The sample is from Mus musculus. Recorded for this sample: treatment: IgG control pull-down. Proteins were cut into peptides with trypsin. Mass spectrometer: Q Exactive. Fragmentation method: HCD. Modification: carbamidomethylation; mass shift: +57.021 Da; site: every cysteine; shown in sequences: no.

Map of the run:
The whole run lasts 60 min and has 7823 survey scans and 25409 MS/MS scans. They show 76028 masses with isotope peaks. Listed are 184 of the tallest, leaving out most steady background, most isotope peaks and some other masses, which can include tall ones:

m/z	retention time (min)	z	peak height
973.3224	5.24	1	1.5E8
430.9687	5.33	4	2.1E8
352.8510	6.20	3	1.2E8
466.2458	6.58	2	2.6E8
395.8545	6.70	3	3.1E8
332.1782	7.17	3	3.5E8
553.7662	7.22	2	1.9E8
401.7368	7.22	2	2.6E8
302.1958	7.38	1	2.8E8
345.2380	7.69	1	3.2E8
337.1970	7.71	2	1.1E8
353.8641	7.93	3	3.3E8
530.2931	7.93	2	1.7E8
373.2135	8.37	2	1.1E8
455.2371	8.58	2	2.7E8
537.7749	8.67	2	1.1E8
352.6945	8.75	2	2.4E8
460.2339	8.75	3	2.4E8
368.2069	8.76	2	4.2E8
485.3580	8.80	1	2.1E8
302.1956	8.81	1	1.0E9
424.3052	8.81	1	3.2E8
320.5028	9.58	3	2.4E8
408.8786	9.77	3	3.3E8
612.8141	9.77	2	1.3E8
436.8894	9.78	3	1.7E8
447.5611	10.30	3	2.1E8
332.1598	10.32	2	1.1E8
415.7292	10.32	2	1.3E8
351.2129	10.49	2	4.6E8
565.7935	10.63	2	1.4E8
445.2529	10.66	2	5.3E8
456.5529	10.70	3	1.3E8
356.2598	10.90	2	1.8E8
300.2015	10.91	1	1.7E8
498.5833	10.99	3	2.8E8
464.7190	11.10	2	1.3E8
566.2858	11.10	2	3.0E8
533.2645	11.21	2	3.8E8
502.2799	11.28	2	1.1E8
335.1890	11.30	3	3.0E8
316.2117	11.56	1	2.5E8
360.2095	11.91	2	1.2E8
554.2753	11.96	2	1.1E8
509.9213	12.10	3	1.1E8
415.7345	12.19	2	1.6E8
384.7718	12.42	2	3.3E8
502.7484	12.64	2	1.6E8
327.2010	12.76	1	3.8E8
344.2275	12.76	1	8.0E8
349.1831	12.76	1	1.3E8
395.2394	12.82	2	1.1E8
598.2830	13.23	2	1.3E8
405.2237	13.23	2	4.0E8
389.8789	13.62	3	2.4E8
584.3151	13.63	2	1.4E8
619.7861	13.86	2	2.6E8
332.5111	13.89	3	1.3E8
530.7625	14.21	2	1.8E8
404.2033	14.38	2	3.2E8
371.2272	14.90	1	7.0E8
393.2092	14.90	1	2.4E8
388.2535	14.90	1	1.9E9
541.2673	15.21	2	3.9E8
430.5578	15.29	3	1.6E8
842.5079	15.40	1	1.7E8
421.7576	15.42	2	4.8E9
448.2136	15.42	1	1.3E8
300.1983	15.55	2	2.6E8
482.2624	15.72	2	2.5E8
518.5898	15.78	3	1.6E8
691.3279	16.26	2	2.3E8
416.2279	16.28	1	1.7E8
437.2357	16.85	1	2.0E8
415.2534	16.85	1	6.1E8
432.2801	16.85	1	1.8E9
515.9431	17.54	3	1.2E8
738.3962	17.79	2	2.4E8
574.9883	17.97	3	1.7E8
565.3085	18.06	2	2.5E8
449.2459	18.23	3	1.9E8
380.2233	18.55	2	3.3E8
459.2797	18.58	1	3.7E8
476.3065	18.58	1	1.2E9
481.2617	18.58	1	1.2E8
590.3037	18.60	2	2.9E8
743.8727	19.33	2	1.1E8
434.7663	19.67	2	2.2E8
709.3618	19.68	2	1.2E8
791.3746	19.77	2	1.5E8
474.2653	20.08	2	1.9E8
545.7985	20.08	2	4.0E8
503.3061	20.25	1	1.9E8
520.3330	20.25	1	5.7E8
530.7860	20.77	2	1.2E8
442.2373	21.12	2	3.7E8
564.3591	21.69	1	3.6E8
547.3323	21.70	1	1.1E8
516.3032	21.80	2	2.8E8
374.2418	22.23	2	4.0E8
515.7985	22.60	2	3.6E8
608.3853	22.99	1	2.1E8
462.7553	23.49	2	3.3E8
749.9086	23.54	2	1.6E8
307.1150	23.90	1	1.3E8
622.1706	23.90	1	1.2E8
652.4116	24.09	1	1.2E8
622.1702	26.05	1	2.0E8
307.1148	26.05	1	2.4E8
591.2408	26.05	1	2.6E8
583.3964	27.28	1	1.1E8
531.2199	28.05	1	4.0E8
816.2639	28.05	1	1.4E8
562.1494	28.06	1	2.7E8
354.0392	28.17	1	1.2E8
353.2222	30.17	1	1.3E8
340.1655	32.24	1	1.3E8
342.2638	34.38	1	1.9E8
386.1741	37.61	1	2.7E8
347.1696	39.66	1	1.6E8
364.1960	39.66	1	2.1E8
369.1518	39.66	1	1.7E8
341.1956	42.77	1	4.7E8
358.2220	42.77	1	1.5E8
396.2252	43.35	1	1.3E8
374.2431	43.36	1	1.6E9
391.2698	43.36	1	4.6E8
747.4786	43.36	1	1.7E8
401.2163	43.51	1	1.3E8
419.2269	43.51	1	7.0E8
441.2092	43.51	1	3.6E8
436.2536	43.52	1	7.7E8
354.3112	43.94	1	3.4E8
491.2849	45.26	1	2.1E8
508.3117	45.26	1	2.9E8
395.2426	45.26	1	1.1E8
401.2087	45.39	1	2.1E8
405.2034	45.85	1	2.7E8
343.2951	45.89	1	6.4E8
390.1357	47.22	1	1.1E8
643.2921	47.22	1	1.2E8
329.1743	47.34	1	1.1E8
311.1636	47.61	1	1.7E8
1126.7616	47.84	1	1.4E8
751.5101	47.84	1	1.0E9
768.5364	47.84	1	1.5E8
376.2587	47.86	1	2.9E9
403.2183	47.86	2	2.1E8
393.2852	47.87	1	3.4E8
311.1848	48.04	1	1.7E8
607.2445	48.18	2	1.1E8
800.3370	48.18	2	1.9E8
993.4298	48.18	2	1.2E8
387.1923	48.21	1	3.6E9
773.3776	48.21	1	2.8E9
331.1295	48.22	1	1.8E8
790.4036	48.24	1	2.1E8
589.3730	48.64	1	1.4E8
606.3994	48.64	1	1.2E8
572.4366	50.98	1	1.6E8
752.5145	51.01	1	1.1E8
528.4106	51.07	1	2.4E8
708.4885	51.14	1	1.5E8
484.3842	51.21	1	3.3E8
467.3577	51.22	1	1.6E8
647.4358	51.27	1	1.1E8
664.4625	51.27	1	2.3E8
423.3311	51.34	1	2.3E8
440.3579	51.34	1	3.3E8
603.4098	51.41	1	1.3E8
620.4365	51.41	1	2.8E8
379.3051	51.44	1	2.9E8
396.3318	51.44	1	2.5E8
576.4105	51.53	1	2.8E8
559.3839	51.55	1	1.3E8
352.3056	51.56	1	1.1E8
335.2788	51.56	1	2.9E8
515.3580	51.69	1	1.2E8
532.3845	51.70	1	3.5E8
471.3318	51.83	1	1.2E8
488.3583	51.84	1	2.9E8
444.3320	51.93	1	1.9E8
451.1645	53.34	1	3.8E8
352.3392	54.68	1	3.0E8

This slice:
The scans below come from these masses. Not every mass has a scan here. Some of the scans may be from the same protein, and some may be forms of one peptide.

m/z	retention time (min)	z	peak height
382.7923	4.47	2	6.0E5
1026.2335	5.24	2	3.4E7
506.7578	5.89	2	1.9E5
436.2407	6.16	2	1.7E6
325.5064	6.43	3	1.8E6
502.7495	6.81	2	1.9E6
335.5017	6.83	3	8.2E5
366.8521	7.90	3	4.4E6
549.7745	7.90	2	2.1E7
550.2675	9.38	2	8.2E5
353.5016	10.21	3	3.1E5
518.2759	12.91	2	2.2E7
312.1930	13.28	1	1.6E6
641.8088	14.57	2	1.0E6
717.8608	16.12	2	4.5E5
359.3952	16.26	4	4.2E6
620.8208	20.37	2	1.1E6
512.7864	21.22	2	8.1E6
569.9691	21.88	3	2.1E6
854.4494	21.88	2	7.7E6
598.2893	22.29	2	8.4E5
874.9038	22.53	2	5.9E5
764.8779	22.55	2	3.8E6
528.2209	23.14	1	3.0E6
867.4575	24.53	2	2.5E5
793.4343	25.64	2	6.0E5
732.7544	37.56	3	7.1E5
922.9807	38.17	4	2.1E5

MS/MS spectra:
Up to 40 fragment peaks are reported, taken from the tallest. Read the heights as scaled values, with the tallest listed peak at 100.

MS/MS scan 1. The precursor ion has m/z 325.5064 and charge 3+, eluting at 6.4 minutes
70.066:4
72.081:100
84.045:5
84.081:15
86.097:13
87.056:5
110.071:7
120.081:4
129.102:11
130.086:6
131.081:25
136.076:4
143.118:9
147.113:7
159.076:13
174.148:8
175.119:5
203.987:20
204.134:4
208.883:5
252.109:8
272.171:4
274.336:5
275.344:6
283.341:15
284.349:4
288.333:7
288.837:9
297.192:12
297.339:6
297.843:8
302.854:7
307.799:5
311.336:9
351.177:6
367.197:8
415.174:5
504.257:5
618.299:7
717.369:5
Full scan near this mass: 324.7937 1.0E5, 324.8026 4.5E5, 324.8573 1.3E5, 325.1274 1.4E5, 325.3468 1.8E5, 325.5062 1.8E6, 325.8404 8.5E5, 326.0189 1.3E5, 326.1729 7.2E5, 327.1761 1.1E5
Marked peaks: {"147.11": "y1 +K", "204.13": "y2 +G", "367.20": "y3 +Y", "504.26": "y4 +H", "618.30": "y5 +N", "717.37": "y6 +V", "129.10": "y1-H2O", "130.09": "y1-NH3", "351.18": "int(VNH)", "415.17": "int(NHY)", "72.08": "imm V", "84.08": "imm K-NH3", "87.06": "imm N", "110.07": "imm H", "136.08": "imm Y"}
Hits:
1. VSAVNHYGK	firm, 99%

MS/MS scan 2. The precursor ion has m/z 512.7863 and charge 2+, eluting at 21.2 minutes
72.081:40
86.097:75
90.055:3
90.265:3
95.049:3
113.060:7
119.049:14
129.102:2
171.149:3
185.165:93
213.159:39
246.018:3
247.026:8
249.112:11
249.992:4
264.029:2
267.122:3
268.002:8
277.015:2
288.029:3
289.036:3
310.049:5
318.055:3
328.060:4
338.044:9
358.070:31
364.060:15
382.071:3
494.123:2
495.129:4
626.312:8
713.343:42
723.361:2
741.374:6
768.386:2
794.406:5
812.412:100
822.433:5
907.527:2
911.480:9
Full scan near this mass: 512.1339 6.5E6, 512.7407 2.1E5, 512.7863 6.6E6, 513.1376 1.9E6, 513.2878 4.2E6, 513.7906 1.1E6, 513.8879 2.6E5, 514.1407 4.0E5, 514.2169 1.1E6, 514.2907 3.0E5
Marked peaks: {"741.37": "y7", "812.41": "y8 +A", "911.48": "y9 +V", "213.16": "b2 +LV", "129.10": "y1-H2O", "723.36": "y7-H2O", "794.41": "y8-H2O", "185.17": "a2", "72.08": "imm V", "86.10": "imm L/I"}
Hits:
1. LVAETPPP[Oxidation]GK	speculative, 25%
2. anything else	fair, 75%

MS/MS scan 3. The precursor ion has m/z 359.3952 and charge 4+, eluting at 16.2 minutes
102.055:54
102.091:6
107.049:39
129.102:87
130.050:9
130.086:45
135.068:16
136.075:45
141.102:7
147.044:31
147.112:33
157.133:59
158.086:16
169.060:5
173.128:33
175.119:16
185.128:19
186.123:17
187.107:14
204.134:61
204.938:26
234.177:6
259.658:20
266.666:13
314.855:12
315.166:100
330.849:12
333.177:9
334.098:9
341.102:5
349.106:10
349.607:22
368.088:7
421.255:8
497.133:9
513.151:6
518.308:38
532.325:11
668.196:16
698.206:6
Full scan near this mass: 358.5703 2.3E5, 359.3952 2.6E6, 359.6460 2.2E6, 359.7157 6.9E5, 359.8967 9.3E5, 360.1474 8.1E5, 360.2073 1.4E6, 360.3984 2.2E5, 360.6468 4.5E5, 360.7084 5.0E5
Marked peaks: {"147.11": "y1 +K", "204.13": "y2 +G", "333.18": "y3 +E", "185.13": "b2 +AL", "129.10": "y1-H2O", "130.09": "y1-NH3", "186.12": "y2-H2O", "187.11": "y2-NH3", "315.17": "y3-H2O", "158.09": "y3-H2O²⁺", "157.13": "a2", "102.06": "imm E", "136.08": "imm Y"}
Hits:
1. ALEESNYELEGK, carrying an iron(III) ion in place of three protons (+52.911 Da) at an undetermined site	tentative, 40%
2. anything else	tentative, 60%

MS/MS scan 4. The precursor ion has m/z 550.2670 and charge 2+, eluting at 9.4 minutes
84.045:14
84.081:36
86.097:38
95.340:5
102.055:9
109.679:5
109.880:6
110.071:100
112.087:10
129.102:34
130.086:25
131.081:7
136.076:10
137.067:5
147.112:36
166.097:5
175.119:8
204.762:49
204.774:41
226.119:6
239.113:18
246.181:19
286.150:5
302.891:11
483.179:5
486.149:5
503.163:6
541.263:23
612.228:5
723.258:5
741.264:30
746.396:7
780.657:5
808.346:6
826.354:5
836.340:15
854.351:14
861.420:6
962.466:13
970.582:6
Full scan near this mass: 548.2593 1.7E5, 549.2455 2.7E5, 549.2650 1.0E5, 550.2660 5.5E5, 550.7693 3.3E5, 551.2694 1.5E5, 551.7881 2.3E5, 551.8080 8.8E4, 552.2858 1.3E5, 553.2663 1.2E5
Marked peaks: {"147.11": "y1 +K", "246.18": "y2 +V", "746.40": "y6", "861.42": "y7 +D", "962.47": "y8 +T", "239.11": "b2 +HT", "483.18": "b4 +DQ[Deamidated]", "612.23": "b5 +E", "741.26": "b6 +E", "854.35": "b7 +L", "129.10": "y1-H2O", "130.09": "y1-NH3", "723.26": "b6-H2O", "836.34": "b7-H2O", "826.35": "a7", "541.26": "p-H2O²⁺", "503.16": "int(DQ[Deamidated]EE)", "84.05": "imm E-H2O", "84.08": "imm K-NH3", "86.10": "imm L/I", "102.06": "imm E", "110.07": "imm H"}
Hits:
1. HTDQ[Deamidated]EELVK	firm, 98%

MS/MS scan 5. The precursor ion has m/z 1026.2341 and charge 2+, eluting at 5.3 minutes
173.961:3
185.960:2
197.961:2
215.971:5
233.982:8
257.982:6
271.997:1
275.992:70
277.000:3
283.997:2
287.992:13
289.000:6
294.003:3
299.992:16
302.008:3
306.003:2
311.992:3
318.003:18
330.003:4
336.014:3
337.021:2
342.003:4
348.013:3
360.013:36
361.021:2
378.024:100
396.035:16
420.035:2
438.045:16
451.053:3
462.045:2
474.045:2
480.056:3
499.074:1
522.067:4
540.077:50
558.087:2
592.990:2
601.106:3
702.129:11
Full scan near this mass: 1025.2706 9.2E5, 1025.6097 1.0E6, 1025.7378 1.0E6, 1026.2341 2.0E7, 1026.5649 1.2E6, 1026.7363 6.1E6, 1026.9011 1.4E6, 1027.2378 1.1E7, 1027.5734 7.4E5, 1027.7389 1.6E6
Marked peaks: none
Hits: no confident match

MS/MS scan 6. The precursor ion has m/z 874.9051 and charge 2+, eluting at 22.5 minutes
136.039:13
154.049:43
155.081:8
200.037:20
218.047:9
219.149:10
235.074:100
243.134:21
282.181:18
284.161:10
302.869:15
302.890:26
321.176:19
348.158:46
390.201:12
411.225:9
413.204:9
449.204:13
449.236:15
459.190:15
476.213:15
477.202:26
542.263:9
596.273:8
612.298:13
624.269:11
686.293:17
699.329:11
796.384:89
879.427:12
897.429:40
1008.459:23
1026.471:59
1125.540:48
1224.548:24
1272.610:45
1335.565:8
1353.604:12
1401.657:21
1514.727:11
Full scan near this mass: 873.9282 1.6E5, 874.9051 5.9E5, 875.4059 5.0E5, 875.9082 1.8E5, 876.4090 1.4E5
Marked peaks: {"321.18": "y3 +SSK", "449.24": "y4 +Q", "612.30": "y5 +Y", "699.33": "y6 +S", "796.38": "y7 +P", "897.43": "y8 +T", "1026.47": "y9 +E", "1125.54": "y10 +V", "1272.61": "y11 +F", "1401.66": "y12 +E", "1514.73": "y13 +L", "235.07": "b2 +SM[Oxidation]", "348.16": "b3 +L", "477.20": "b4 +E", "624.27": "b5 +F", "879.43": "y8-H2O", "1008.46": "y9-H2O", "284.16": "b3-CH4SO", "413.20": "b4-CH4SO", "459.19": "b4-H2O", "449.20": "a4", "596.27": "a5", "243.13": "int(LE)", "390.20": "int(LEF)", "476.21": "int(PSYQ)"}
Hits:
1. SM[Oxidation]LEFVETPSYQSSK	firm, 99%

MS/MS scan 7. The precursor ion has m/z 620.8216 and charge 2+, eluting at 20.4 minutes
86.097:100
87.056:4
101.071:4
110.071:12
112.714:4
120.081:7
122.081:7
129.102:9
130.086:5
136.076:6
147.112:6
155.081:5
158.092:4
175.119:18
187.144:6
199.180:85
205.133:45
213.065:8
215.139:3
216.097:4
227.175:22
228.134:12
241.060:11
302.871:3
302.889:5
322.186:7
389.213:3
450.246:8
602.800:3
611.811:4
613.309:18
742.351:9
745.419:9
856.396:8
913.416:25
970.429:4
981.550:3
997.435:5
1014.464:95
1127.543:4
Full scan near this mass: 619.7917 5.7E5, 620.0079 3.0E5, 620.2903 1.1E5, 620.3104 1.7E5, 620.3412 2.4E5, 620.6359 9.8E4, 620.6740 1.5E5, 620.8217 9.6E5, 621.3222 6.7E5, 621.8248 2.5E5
Marked peaks: {"175.12": "y1 +R", "322.19": "y2 +F", "450.25": "y3 +Q", "613.31": "y4 +Y", "742.35": "y5 +E", "856.40": "y6 +N", "913.42": "y7 +G", "1014.46": "y8 +T", "1127.54": "y9 +I", "227.18": "b2 +LI", "158.09": "y1-NH3", "997.44": "y8-NH3", "199.18": "a2", "611.81": "p-H2O²⁺", "187.14": "int(IT-CO)", "215.14": "int(IT)", "86.10": "imm L/I", "87.06": "imm N", "101.07": "imm Q", "120.08": "imm F", "136.08": "imm Y"}
Hits:
1. LITGNEYQFR	firm, 99%

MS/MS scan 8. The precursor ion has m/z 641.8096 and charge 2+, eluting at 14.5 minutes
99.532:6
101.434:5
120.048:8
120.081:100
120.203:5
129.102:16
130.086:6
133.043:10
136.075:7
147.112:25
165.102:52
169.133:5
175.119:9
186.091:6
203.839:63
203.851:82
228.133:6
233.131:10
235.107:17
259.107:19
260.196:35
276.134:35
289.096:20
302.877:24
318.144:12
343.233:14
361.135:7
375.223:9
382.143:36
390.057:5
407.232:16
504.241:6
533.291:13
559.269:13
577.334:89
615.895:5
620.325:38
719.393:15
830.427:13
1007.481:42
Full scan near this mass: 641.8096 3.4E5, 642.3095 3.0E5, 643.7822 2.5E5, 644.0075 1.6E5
Marked peaks: {"147.11": "y1 +K", "260.20": "y2 +L", "375.22": "y3 +D", "533.29": "y5 +GT", "620.33": "y6 +S", "719.39": "y7 +V", "1007.48": "y9 +CQ", "504.24": "y9²⁺", "276.13": "b2 +FQ", "129.10": "y1-H2O", "130.09": "y1-NH3", "830.43": "y8-NH3", "559.27": "y10-H2O²⁺", "259.11": "b2-NH3", "228.13": "int(QV)", "289.10": "int(QC)", "361.14": "int(SGTD)", "120.08": "imm F", "133.04": "imm C(cam)"}
Hits:
1. FQCQVSGTDLK	firm, 99%

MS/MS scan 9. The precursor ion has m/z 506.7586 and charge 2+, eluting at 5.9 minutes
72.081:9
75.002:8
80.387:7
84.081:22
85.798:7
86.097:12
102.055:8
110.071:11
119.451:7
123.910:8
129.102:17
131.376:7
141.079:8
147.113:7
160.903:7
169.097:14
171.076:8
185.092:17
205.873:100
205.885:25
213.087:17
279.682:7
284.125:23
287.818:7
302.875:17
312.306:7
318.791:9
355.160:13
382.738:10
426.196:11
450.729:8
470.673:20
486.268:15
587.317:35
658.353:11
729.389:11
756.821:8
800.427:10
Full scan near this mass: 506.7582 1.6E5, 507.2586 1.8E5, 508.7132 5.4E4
Marked peaks: {"147.11": "y1 +K", "587.32": "y6", "658.35": "y7 +A", "729.39": "y8 +A", "800.43": "y9 +A", "213.09": "b2 +DP", "284.13": "b3 +A", "355.16": "b4 +A", "426.20": "b5 +A", "129.10": "y1-H2O", "185.09": "a2", "84.08": "imm K-NH3"}
Hits:
1. DPAAAPATGNK	firm, 99%

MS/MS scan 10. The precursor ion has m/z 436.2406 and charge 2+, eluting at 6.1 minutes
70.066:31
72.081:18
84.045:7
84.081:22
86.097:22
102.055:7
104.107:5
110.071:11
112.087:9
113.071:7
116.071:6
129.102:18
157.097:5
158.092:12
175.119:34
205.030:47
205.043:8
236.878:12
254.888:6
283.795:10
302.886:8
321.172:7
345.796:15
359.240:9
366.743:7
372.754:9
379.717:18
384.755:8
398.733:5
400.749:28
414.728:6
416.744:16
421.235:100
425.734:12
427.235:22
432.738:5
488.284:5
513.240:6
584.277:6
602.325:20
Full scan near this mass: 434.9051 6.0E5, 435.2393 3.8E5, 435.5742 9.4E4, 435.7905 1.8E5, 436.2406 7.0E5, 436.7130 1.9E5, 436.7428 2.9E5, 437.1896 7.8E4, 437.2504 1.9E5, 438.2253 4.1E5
Marked peaks: {"175.12": "y1 +R", "359.24": "y3 +AL", "488.28": "y4 +E", "602.33": "y5 +N", "379.72": "y6²⁺ +R", "513.24": "b4", "584.28": "b5 +A", "158.09": "y1-NH3", "427.24": "p-H2O²⁺", "84.05": "imm E-H2O", "86.10": "imm L/I", "102.06": "imm E", "112.09": "imm R-NH3"}
Hits:
1. [Acetyl]-ARNEALR	fair, 80%
2. anything else	speculative, 20%

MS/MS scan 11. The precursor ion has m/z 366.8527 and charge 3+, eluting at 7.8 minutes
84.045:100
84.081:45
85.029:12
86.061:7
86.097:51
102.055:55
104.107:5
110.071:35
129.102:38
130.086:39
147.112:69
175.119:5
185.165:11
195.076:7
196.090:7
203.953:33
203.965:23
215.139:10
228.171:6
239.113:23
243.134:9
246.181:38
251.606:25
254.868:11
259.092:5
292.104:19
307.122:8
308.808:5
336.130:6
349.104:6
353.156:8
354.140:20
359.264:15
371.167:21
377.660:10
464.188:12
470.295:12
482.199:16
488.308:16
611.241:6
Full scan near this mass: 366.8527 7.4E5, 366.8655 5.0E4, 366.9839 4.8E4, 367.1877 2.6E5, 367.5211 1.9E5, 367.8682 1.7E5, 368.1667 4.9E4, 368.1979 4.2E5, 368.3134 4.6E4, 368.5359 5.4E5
Relative to scan 4, the neutral mass is about 0.98 Da lighter. Shared peaks include that scan's b2, y1 and y2. Shifted by that mass: that scan's b4 to 482.20, b5 to 611.24.
Marked peaks: {"147.11": "y1 +K", "246.18": "y2 +V", "359.26": "y3 +L", "488.31": "y4 +E", "239.11": "b2 +HT", "354.14": "b3 +D", "482.20": "b4 +Q", "611.24": "b5 +E", "129.10": "y1-H2O", "130.09": "y1-NH3", "228.17": "y2-H2O", "470.30": "y4-H2O", "336.13": "b3-H2O", "464.19": "b4-H2O", "215.14": "int(EL-CO)", "243.13": "int(EL)", "259.09": "int(EE)", "84.05": "imm E-H2O", "84.08": "imm K-NH3", "86.10": "imm L/I", "102.06": "imm E", "110.07": "imm H"}
Hits:
1. HTDQEELVK	firm, 99%

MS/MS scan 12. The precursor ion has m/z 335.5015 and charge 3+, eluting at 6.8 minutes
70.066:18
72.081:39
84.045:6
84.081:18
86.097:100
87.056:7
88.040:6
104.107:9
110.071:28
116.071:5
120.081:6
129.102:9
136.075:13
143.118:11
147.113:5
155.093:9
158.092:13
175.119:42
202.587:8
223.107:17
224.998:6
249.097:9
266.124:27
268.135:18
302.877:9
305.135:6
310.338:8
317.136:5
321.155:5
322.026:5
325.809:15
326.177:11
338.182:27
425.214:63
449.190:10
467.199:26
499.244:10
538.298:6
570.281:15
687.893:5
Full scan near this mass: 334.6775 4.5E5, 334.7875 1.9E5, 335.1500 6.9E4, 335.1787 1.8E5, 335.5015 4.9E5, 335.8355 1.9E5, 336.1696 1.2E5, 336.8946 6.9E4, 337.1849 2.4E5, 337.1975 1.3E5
Marked peaks: {"175.12": "y1 +R", "338.18": "y2 +Y", "425.21": "y3 +S", "538.30": "y4 +I", "266.12": "b2 +HQ", "467.20": "b4 +SN", "158.09": "y1-NH3", "321.16": "y2-NH3", "249.10": "b2-NH3", "449.19": "b4-H2O", "84.05": "imm Q-NH3", "86.10": "imm L/I", "87.06": "imm N", "110.07": "imm H", "136.08": "imm Y"}
Hits:
1. HQSNISYR	firm, 99%

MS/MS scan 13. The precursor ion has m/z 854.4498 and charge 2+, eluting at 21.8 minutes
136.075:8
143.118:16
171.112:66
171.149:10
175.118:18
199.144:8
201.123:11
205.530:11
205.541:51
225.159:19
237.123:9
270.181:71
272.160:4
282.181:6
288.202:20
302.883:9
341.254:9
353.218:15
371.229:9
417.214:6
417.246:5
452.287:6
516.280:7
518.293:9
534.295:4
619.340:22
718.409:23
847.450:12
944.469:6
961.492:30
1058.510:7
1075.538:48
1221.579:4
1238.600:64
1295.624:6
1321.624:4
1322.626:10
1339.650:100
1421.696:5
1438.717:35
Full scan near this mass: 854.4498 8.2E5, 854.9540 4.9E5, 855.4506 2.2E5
Marked peaks: {"175.12": "y1 +R", "288.20": "y2 +I", "417.25": "y3 +E", "518.29": "y4 +T", "619.34": "y5 +T", "718.41": "y6 +V", "847.45": "y7 +E", "961.49": "y8 +N", "1075.54": "y9 +N", "1238.60": "y10 +Y", "1339.65": "y11 +T", "1438.72": "y12 +V", "171.11": "b2 +VA", "270.18": "b3 +V", "944.47": "y8-NH3", "1058.51": "y9-NH3", "1221.58": "y10-NH3", "1322.63": "y11-NH3", "1421.70": "y12-NH3", "452.29": "b5-H2O", "143.12": "a2", "171.15": "int(VV-CO)", "199.14": "int(VV)", "201.12": "int(VT)", "371.23": "int(AVVT)", "136.08": "imm Y"}
Hits:
1. VAVVTYNNEVTTEIR	firm, 99%

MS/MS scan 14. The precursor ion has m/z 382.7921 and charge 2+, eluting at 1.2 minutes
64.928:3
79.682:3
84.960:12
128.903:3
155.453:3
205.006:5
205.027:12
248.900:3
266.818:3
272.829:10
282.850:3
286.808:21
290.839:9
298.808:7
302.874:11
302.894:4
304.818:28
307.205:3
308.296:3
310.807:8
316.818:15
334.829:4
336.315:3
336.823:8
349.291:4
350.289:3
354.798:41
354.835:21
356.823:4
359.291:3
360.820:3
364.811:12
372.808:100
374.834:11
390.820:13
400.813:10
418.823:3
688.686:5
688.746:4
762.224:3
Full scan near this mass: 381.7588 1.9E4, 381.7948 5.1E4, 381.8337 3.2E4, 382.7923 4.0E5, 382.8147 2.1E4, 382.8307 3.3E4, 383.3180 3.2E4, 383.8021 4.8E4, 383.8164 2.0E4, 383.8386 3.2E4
Marked peaks: none
Hits: none found

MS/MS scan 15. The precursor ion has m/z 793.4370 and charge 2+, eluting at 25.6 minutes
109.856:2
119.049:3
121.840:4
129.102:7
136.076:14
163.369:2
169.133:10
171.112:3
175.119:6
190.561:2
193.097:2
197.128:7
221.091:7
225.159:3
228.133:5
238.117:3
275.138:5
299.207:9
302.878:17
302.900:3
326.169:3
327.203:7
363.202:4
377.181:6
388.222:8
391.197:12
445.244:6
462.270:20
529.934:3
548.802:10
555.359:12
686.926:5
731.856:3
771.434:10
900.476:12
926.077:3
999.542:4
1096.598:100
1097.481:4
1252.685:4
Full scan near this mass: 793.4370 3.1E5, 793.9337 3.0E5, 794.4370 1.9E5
Marked peaks: {"175.12": "y1 +R", "555.36": "y5", "771.43": "y7 +SE", "900.48": "y8 +E", "999.54": "y9 +V", "1096.60": "y10 +P", "548.80": "y10²⁺", "1252.69": "y12 +GV", "221.09": "b2 +YG", "391.20": "b4 +LG", "193.10": "a2", "363.20": "a4", "169.13": "int(VP-CO)", "171.11": "int(GL)", "197.13": "int(VP)", "228.13": "int(GLG)", "326.17": "int(PVE)", "327.20": "int(GLGV)", "136.08": "imm Y"}
Hits:
1. YGLGVPVESEPIVAR	firm, 99%

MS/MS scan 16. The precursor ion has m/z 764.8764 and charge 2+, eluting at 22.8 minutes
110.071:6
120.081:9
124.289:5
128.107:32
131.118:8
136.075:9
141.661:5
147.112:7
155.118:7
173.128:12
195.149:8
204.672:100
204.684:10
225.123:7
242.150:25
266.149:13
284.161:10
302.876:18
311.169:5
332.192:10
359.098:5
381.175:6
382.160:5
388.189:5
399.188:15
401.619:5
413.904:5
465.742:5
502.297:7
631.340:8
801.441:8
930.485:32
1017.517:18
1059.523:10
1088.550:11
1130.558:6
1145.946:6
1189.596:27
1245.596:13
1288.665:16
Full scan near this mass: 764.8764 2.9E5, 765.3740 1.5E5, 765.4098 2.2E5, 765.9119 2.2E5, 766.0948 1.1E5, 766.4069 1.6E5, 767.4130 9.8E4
Marked peaks: none
Hits: no confident match
Part of the spectrum fits: LQVTASPQSLCGLR/2 at m/z 765.41, with b2 242.15, y8 930.49, y9 1017.52, y10 1088.55, y11 1189.60, y12 1288.67

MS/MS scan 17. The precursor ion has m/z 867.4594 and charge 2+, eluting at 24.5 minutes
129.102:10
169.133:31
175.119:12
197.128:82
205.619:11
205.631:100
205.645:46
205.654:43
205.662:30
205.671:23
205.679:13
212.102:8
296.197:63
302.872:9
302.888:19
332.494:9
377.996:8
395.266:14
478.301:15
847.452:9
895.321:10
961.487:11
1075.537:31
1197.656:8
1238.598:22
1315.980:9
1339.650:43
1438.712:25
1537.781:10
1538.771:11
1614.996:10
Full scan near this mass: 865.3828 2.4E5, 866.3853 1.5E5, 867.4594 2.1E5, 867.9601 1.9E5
Against scan 13, the neutral mass is about 26.02 Da heavier. Shared peaks include that scan's y1, y7, y8, y9, y10, y11 and y12. Moved by the same mass: scan 13's b2 to 197.13, b3 to 296.20.
Marked peaks: {"175.12": "y1 +R", "847.45": "y7", "961.49": "y8 +N", "1075.54": "y9 +N", "1238.60": "y10 +Y", "1339.65": "y11 +T", "1438.71": "y12 +V", "1537.78": "y13 +V", "197.13": "b2 +[Delta:H(2)C(2)]-VA", "296.20": "b3 +V", "395.27": "b4 +V", "478.30": "b5-H2O", "169.13": "a2"}
Hits:
1. [Delta:H(2)C(2)]-VAVVTYNNEVTTEIR	good, 85%
2. anything else	speculative, 15%

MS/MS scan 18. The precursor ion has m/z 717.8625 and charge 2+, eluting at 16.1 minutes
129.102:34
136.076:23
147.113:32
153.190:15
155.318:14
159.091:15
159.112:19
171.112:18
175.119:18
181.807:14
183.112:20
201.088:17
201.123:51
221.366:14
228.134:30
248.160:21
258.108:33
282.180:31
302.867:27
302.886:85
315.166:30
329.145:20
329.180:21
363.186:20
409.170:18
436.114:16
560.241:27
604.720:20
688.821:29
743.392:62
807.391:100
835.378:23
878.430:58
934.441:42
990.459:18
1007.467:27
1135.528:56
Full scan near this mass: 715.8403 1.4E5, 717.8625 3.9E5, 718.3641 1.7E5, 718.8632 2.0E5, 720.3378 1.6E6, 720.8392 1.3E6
Marked peaks: {"147.11": "y1 +K", "248.16": "y2 +T", "363.19": "y3 +D", "807.39": "y7", "878.43": "y8 +A", "1007.47": "y9 +E", "1135.53": "y11 +GA", "201.12": "b2 +IS", "129.10": "y1-H2O", "743.39": "y7-CH4SO", "183.11": "b2-H2O", "282.18": "b3-H2O", "228.13": "int(VGA)", "258.11": "int(GAE)", "315.17": "int(SVGA)", "329.15": "int(GAEA)", "560.24": "int(PSM[Oxidation]ID)"}
Hits:
1. ISVGAEAPSM[Oxidation]IDTK	firm, 99%

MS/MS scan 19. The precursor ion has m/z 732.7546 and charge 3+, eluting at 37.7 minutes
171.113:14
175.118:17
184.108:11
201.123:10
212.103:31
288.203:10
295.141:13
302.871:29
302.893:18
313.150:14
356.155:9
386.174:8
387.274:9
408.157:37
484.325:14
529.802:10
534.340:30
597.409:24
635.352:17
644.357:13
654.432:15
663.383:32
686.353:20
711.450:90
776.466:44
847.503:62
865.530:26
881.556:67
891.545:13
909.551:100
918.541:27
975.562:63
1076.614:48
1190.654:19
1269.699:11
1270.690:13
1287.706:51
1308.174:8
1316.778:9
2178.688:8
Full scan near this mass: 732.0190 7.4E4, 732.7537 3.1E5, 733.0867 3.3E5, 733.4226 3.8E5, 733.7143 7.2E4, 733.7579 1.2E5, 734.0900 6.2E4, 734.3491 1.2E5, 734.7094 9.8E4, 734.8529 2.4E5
Marked peaks: {"175.12": "y1 +R", "288.20": "y2 +L", "387.27": "y3 +V", "534.34": "y4 +F", "663.38": "y5 +E", "776.47": "y6 +L", "847.50": "y7 +A", "918.54": "y8 +A", "975.56": "y9 +G", "1076.61": "y10 +T", "1190.65": "y11 +N", "1287.71": "y12 +P", "644.36": "y12²⁺", "484.33": "b4", "597.41": "b5 +L", "654.43": "b6 +G", "711.45": "b7 +G", "909.55": "b9 +PT", "529.80": "y10-H2O²⁺", "1269.70": "y12-H2O", "1270.69": "y12-NH3", "635.35": "y12-H2O²⁺", "891.55": "b9-H2O", "881.56": "a9", "171.11": "int(LG)", "184.11": "int(PN-CO)", "212.10": "int(PN)", "295.14": "int(TPN-H2O)", "313.15": "int(TPN)"}
Hits:
1. RLTLLGGPTPNTGAALEFVLR	firm, 99%

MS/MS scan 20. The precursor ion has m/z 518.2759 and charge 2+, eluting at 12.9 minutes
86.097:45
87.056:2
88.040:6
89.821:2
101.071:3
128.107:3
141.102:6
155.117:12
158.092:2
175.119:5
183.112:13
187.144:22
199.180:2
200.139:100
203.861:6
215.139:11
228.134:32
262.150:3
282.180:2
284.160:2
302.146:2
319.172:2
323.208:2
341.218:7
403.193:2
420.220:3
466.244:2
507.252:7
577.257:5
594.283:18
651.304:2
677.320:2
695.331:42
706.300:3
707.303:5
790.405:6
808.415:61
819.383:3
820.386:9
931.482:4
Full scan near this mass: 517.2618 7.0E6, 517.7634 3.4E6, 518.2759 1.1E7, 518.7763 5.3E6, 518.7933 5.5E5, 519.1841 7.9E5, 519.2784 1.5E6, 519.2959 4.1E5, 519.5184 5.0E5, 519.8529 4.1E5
Marked peaks: {"175.12": "y1 +R", "262.15": "y2 +S", "319.17": "y3 +G", "420.22": "y4 +T", "507.25": "y5 +S", "594.28": "y6 +S", "695.33": "y7 +T", "808.42": "y8 +L", "228.13": "b2 +NI", "341.22": "b3 +L", "158.09": "y1-NH3", "302.15": "y3-NH3", "403.19": "y4-NH3", "577.26": "y6-NH3", "677.32": "y7-H2O", "790.41": "y8-H2O", "323.21": "b3-H2O", "87.06": "a1", "200.14": "a2", "187.14": "int(LT-CO)", "215.14": "int(LT)", "86.10": "imm L/I"}
Hits:
1. NILTSSTGSR	firm, 99%

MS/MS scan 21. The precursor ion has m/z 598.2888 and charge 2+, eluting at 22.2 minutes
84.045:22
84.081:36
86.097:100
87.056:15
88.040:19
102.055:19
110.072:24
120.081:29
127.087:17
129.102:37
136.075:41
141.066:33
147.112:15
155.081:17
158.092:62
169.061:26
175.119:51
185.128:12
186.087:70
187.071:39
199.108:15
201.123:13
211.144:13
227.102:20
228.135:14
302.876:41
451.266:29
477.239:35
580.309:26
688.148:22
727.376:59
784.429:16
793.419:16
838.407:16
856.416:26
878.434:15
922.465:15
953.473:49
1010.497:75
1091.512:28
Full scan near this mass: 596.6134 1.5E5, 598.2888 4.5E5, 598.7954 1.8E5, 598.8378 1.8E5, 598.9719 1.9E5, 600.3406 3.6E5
Marked peaks: {"175.12": "y1 +R", "451.27": "y3 +YI", "580.31": "y4 +Q[Deamidated]", "727.38": "y5 +F", "856.42": "y6 +E", "953.47": "y7 +P", "477.24": "y7²⁺", "1010.50": "y8 +G", "186.09": "b2 +NA", "838.41": "y6-H2O", "169.06": "b2-NH3", "87.06": "a1", "158.09": "a2", "127.09": "int(GP-CO)", "155.08": "int(GP)", "199.11": "int(PE-CO)", "227.10": "int(PE)", "84.05": "imm E-H2O", "86.10": "imm L/I", "102.06": "imm E", "120.08": "imm F", "136.08": "imm Y"}
Hits:
1. NAGPEFQ[Deamidated]YIR	firm, 99%

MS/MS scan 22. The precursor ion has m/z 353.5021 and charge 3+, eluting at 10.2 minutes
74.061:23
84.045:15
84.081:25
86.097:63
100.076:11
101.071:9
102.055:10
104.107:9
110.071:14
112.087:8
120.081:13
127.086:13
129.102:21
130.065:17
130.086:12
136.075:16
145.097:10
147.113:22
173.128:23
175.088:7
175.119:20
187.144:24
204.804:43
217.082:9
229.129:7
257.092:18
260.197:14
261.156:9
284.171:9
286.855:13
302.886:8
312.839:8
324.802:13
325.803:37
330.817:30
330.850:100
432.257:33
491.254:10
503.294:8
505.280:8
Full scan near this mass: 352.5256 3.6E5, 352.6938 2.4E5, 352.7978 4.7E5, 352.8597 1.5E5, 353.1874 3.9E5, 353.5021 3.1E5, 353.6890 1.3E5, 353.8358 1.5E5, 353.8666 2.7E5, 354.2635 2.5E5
Marked peaks: {"147.11": "y1 +K", "74.06": "y1²⁺", "284.17": "y2 +H", "129.10": "y1-H2O", "130.09": "y1-NH3", "145.10": "a2", "84.08": "imm K-NH3", "110.07": "imm H"}
Hits:
1. ATDSDVWHK	good, 90%

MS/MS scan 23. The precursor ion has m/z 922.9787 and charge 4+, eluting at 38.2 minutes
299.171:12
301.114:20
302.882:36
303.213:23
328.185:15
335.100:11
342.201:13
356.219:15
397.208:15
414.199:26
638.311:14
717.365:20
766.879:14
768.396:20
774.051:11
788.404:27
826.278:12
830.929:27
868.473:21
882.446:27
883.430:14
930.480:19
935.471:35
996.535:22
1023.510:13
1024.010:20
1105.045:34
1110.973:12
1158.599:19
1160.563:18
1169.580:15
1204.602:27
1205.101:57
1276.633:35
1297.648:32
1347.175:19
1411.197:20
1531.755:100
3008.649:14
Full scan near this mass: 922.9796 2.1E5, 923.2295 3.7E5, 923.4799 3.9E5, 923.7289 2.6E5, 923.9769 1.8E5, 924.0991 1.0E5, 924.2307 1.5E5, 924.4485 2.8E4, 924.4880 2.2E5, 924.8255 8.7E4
Marked peaks: {"303.21": "y2 +KR", "768.40": "y6", "882.45": "y7 +N", "1158.60": "y9 +YL", "1531.76": "y12 +PEF", "930.48": "y15²⁺ +TVK", "1023.51": "y17²⁺ +AD", "1105.05": "y18²⁺ +Y", "1204.60": "y20²⁺ +AQ", "1297.65": "y22²⁺ +SV", "1347.18": "y23²⁺ +V", "1411.20": "y24²⁺ +Q", "356.22": "b3 +LEI", "868.47": "b8", "996.54": "b9 +Q", "1160.56": "y19-NH3²⁺", "638.31": "b6-H2O", "299.17": "int(IGQ)", "301.11": "int(GQD)", "328.19": "int(DLV)", "414.20": "int(IGQD)", "1024.01": "y17²⁺ 13C", "1205.10": "y20²⁺ 13C"}
Hits:
1. LEIGQDLVQVSVAQYADTVKPEFYLNSYTNKR	good, 90%

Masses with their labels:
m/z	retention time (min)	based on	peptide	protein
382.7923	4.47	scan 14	no label	-
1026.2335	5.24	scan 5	no label	-
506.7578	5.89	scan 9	DPAAAPATGNK	Ogdh
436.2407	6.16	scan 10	[Acetyl]-ARNEALR (uncertain)	Myh7b, if the peptide is right
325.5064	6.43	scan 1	VSAVNHYGK	Ttn
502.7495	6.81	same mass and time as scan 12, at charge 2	HQSNISYR	Nebl
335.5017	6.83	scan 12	HQSNISYR	Nebl
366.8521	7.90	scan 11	HTDQEELVK	Col6a3
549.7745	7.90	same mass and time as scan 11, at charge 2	HTDQEELVK	Col6a3
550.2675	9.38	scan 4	HTDQ[Deamidated]EELVK	Col6a3
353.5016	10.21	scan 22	ATDSDVWHK	Ttn
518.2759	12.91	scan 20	NILTSSTGSR	Col6a3
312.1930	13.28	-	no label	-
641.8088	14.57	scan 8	FQCQVSGTDLK	Ttn
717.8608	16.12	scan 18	ISVGAEAPSM[Oxidation]IDTK	Oplah
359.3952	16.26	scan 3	ALEESNYELEGK plus an iron(III) ion in place of three protons (+52.911 Da), site not determined (only a guess)	KRT10 of Homo sapiens (or a close relative), a contaminant, if the peptide is right
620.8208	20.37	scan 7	LITGNEYQFR	Ttn
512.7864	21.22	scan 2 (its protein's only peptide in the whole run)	LVAETPPP[Oxidation]GK (only a guess)	Cpxm2, if the peptide is right (rests on one peptide)
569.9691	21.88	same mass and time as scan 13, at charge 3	VAVVTYNNEVTTEIR	Col6a3
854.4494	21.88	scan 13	VAVVTYNNEVTTEIR	Col6a3
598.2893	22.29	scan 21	NAGPEFQ[Deamidated]YIR	Col6a3
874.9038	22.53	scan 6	SM[Oxidation]LEFVETPSYQSSK	Nebl
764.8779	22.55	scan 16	no label	-
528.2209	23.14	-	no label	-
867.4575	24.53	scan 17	[Delta:H(2)C(2)]-VAVVTYNNEVTTEIR	Col6a3
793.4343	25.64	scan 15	YGLGVPVESEPIVAR	Ttn
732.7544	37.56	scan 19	RLTLLGGPTPNTGAALEFVLR	Col6a3
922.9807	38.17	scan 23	LEIGQDLVQVSVAQYADTVKPEFYLNSYTNKR	Col6a3

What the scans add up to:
- Scans 1, 7, 8, 15 and 22: 5 peptides of Titin (Ttn, A2ASS6). These scans cover residues 3370-3380, 15613-15621, 22335-22343, 29905-29914 and 31009-31023 of its 35213 residues.
- Scans 4, 11, 13, 17, 19, 20, 21 and 23: 6 peptides of Collagen alpha-3(VI) chain (Col6a3, E9PWQ3). These scans cover residues 474-505, 1094-1124, 1240-1249, 1369-1377 and 2442-2456 of its 3284 residues.
- Scans 6 and 12: 2 peptides of Nebulette (Nebl, B7ZCI2). These scans cover residues 157-164 and 350-364 of its 1014 residues.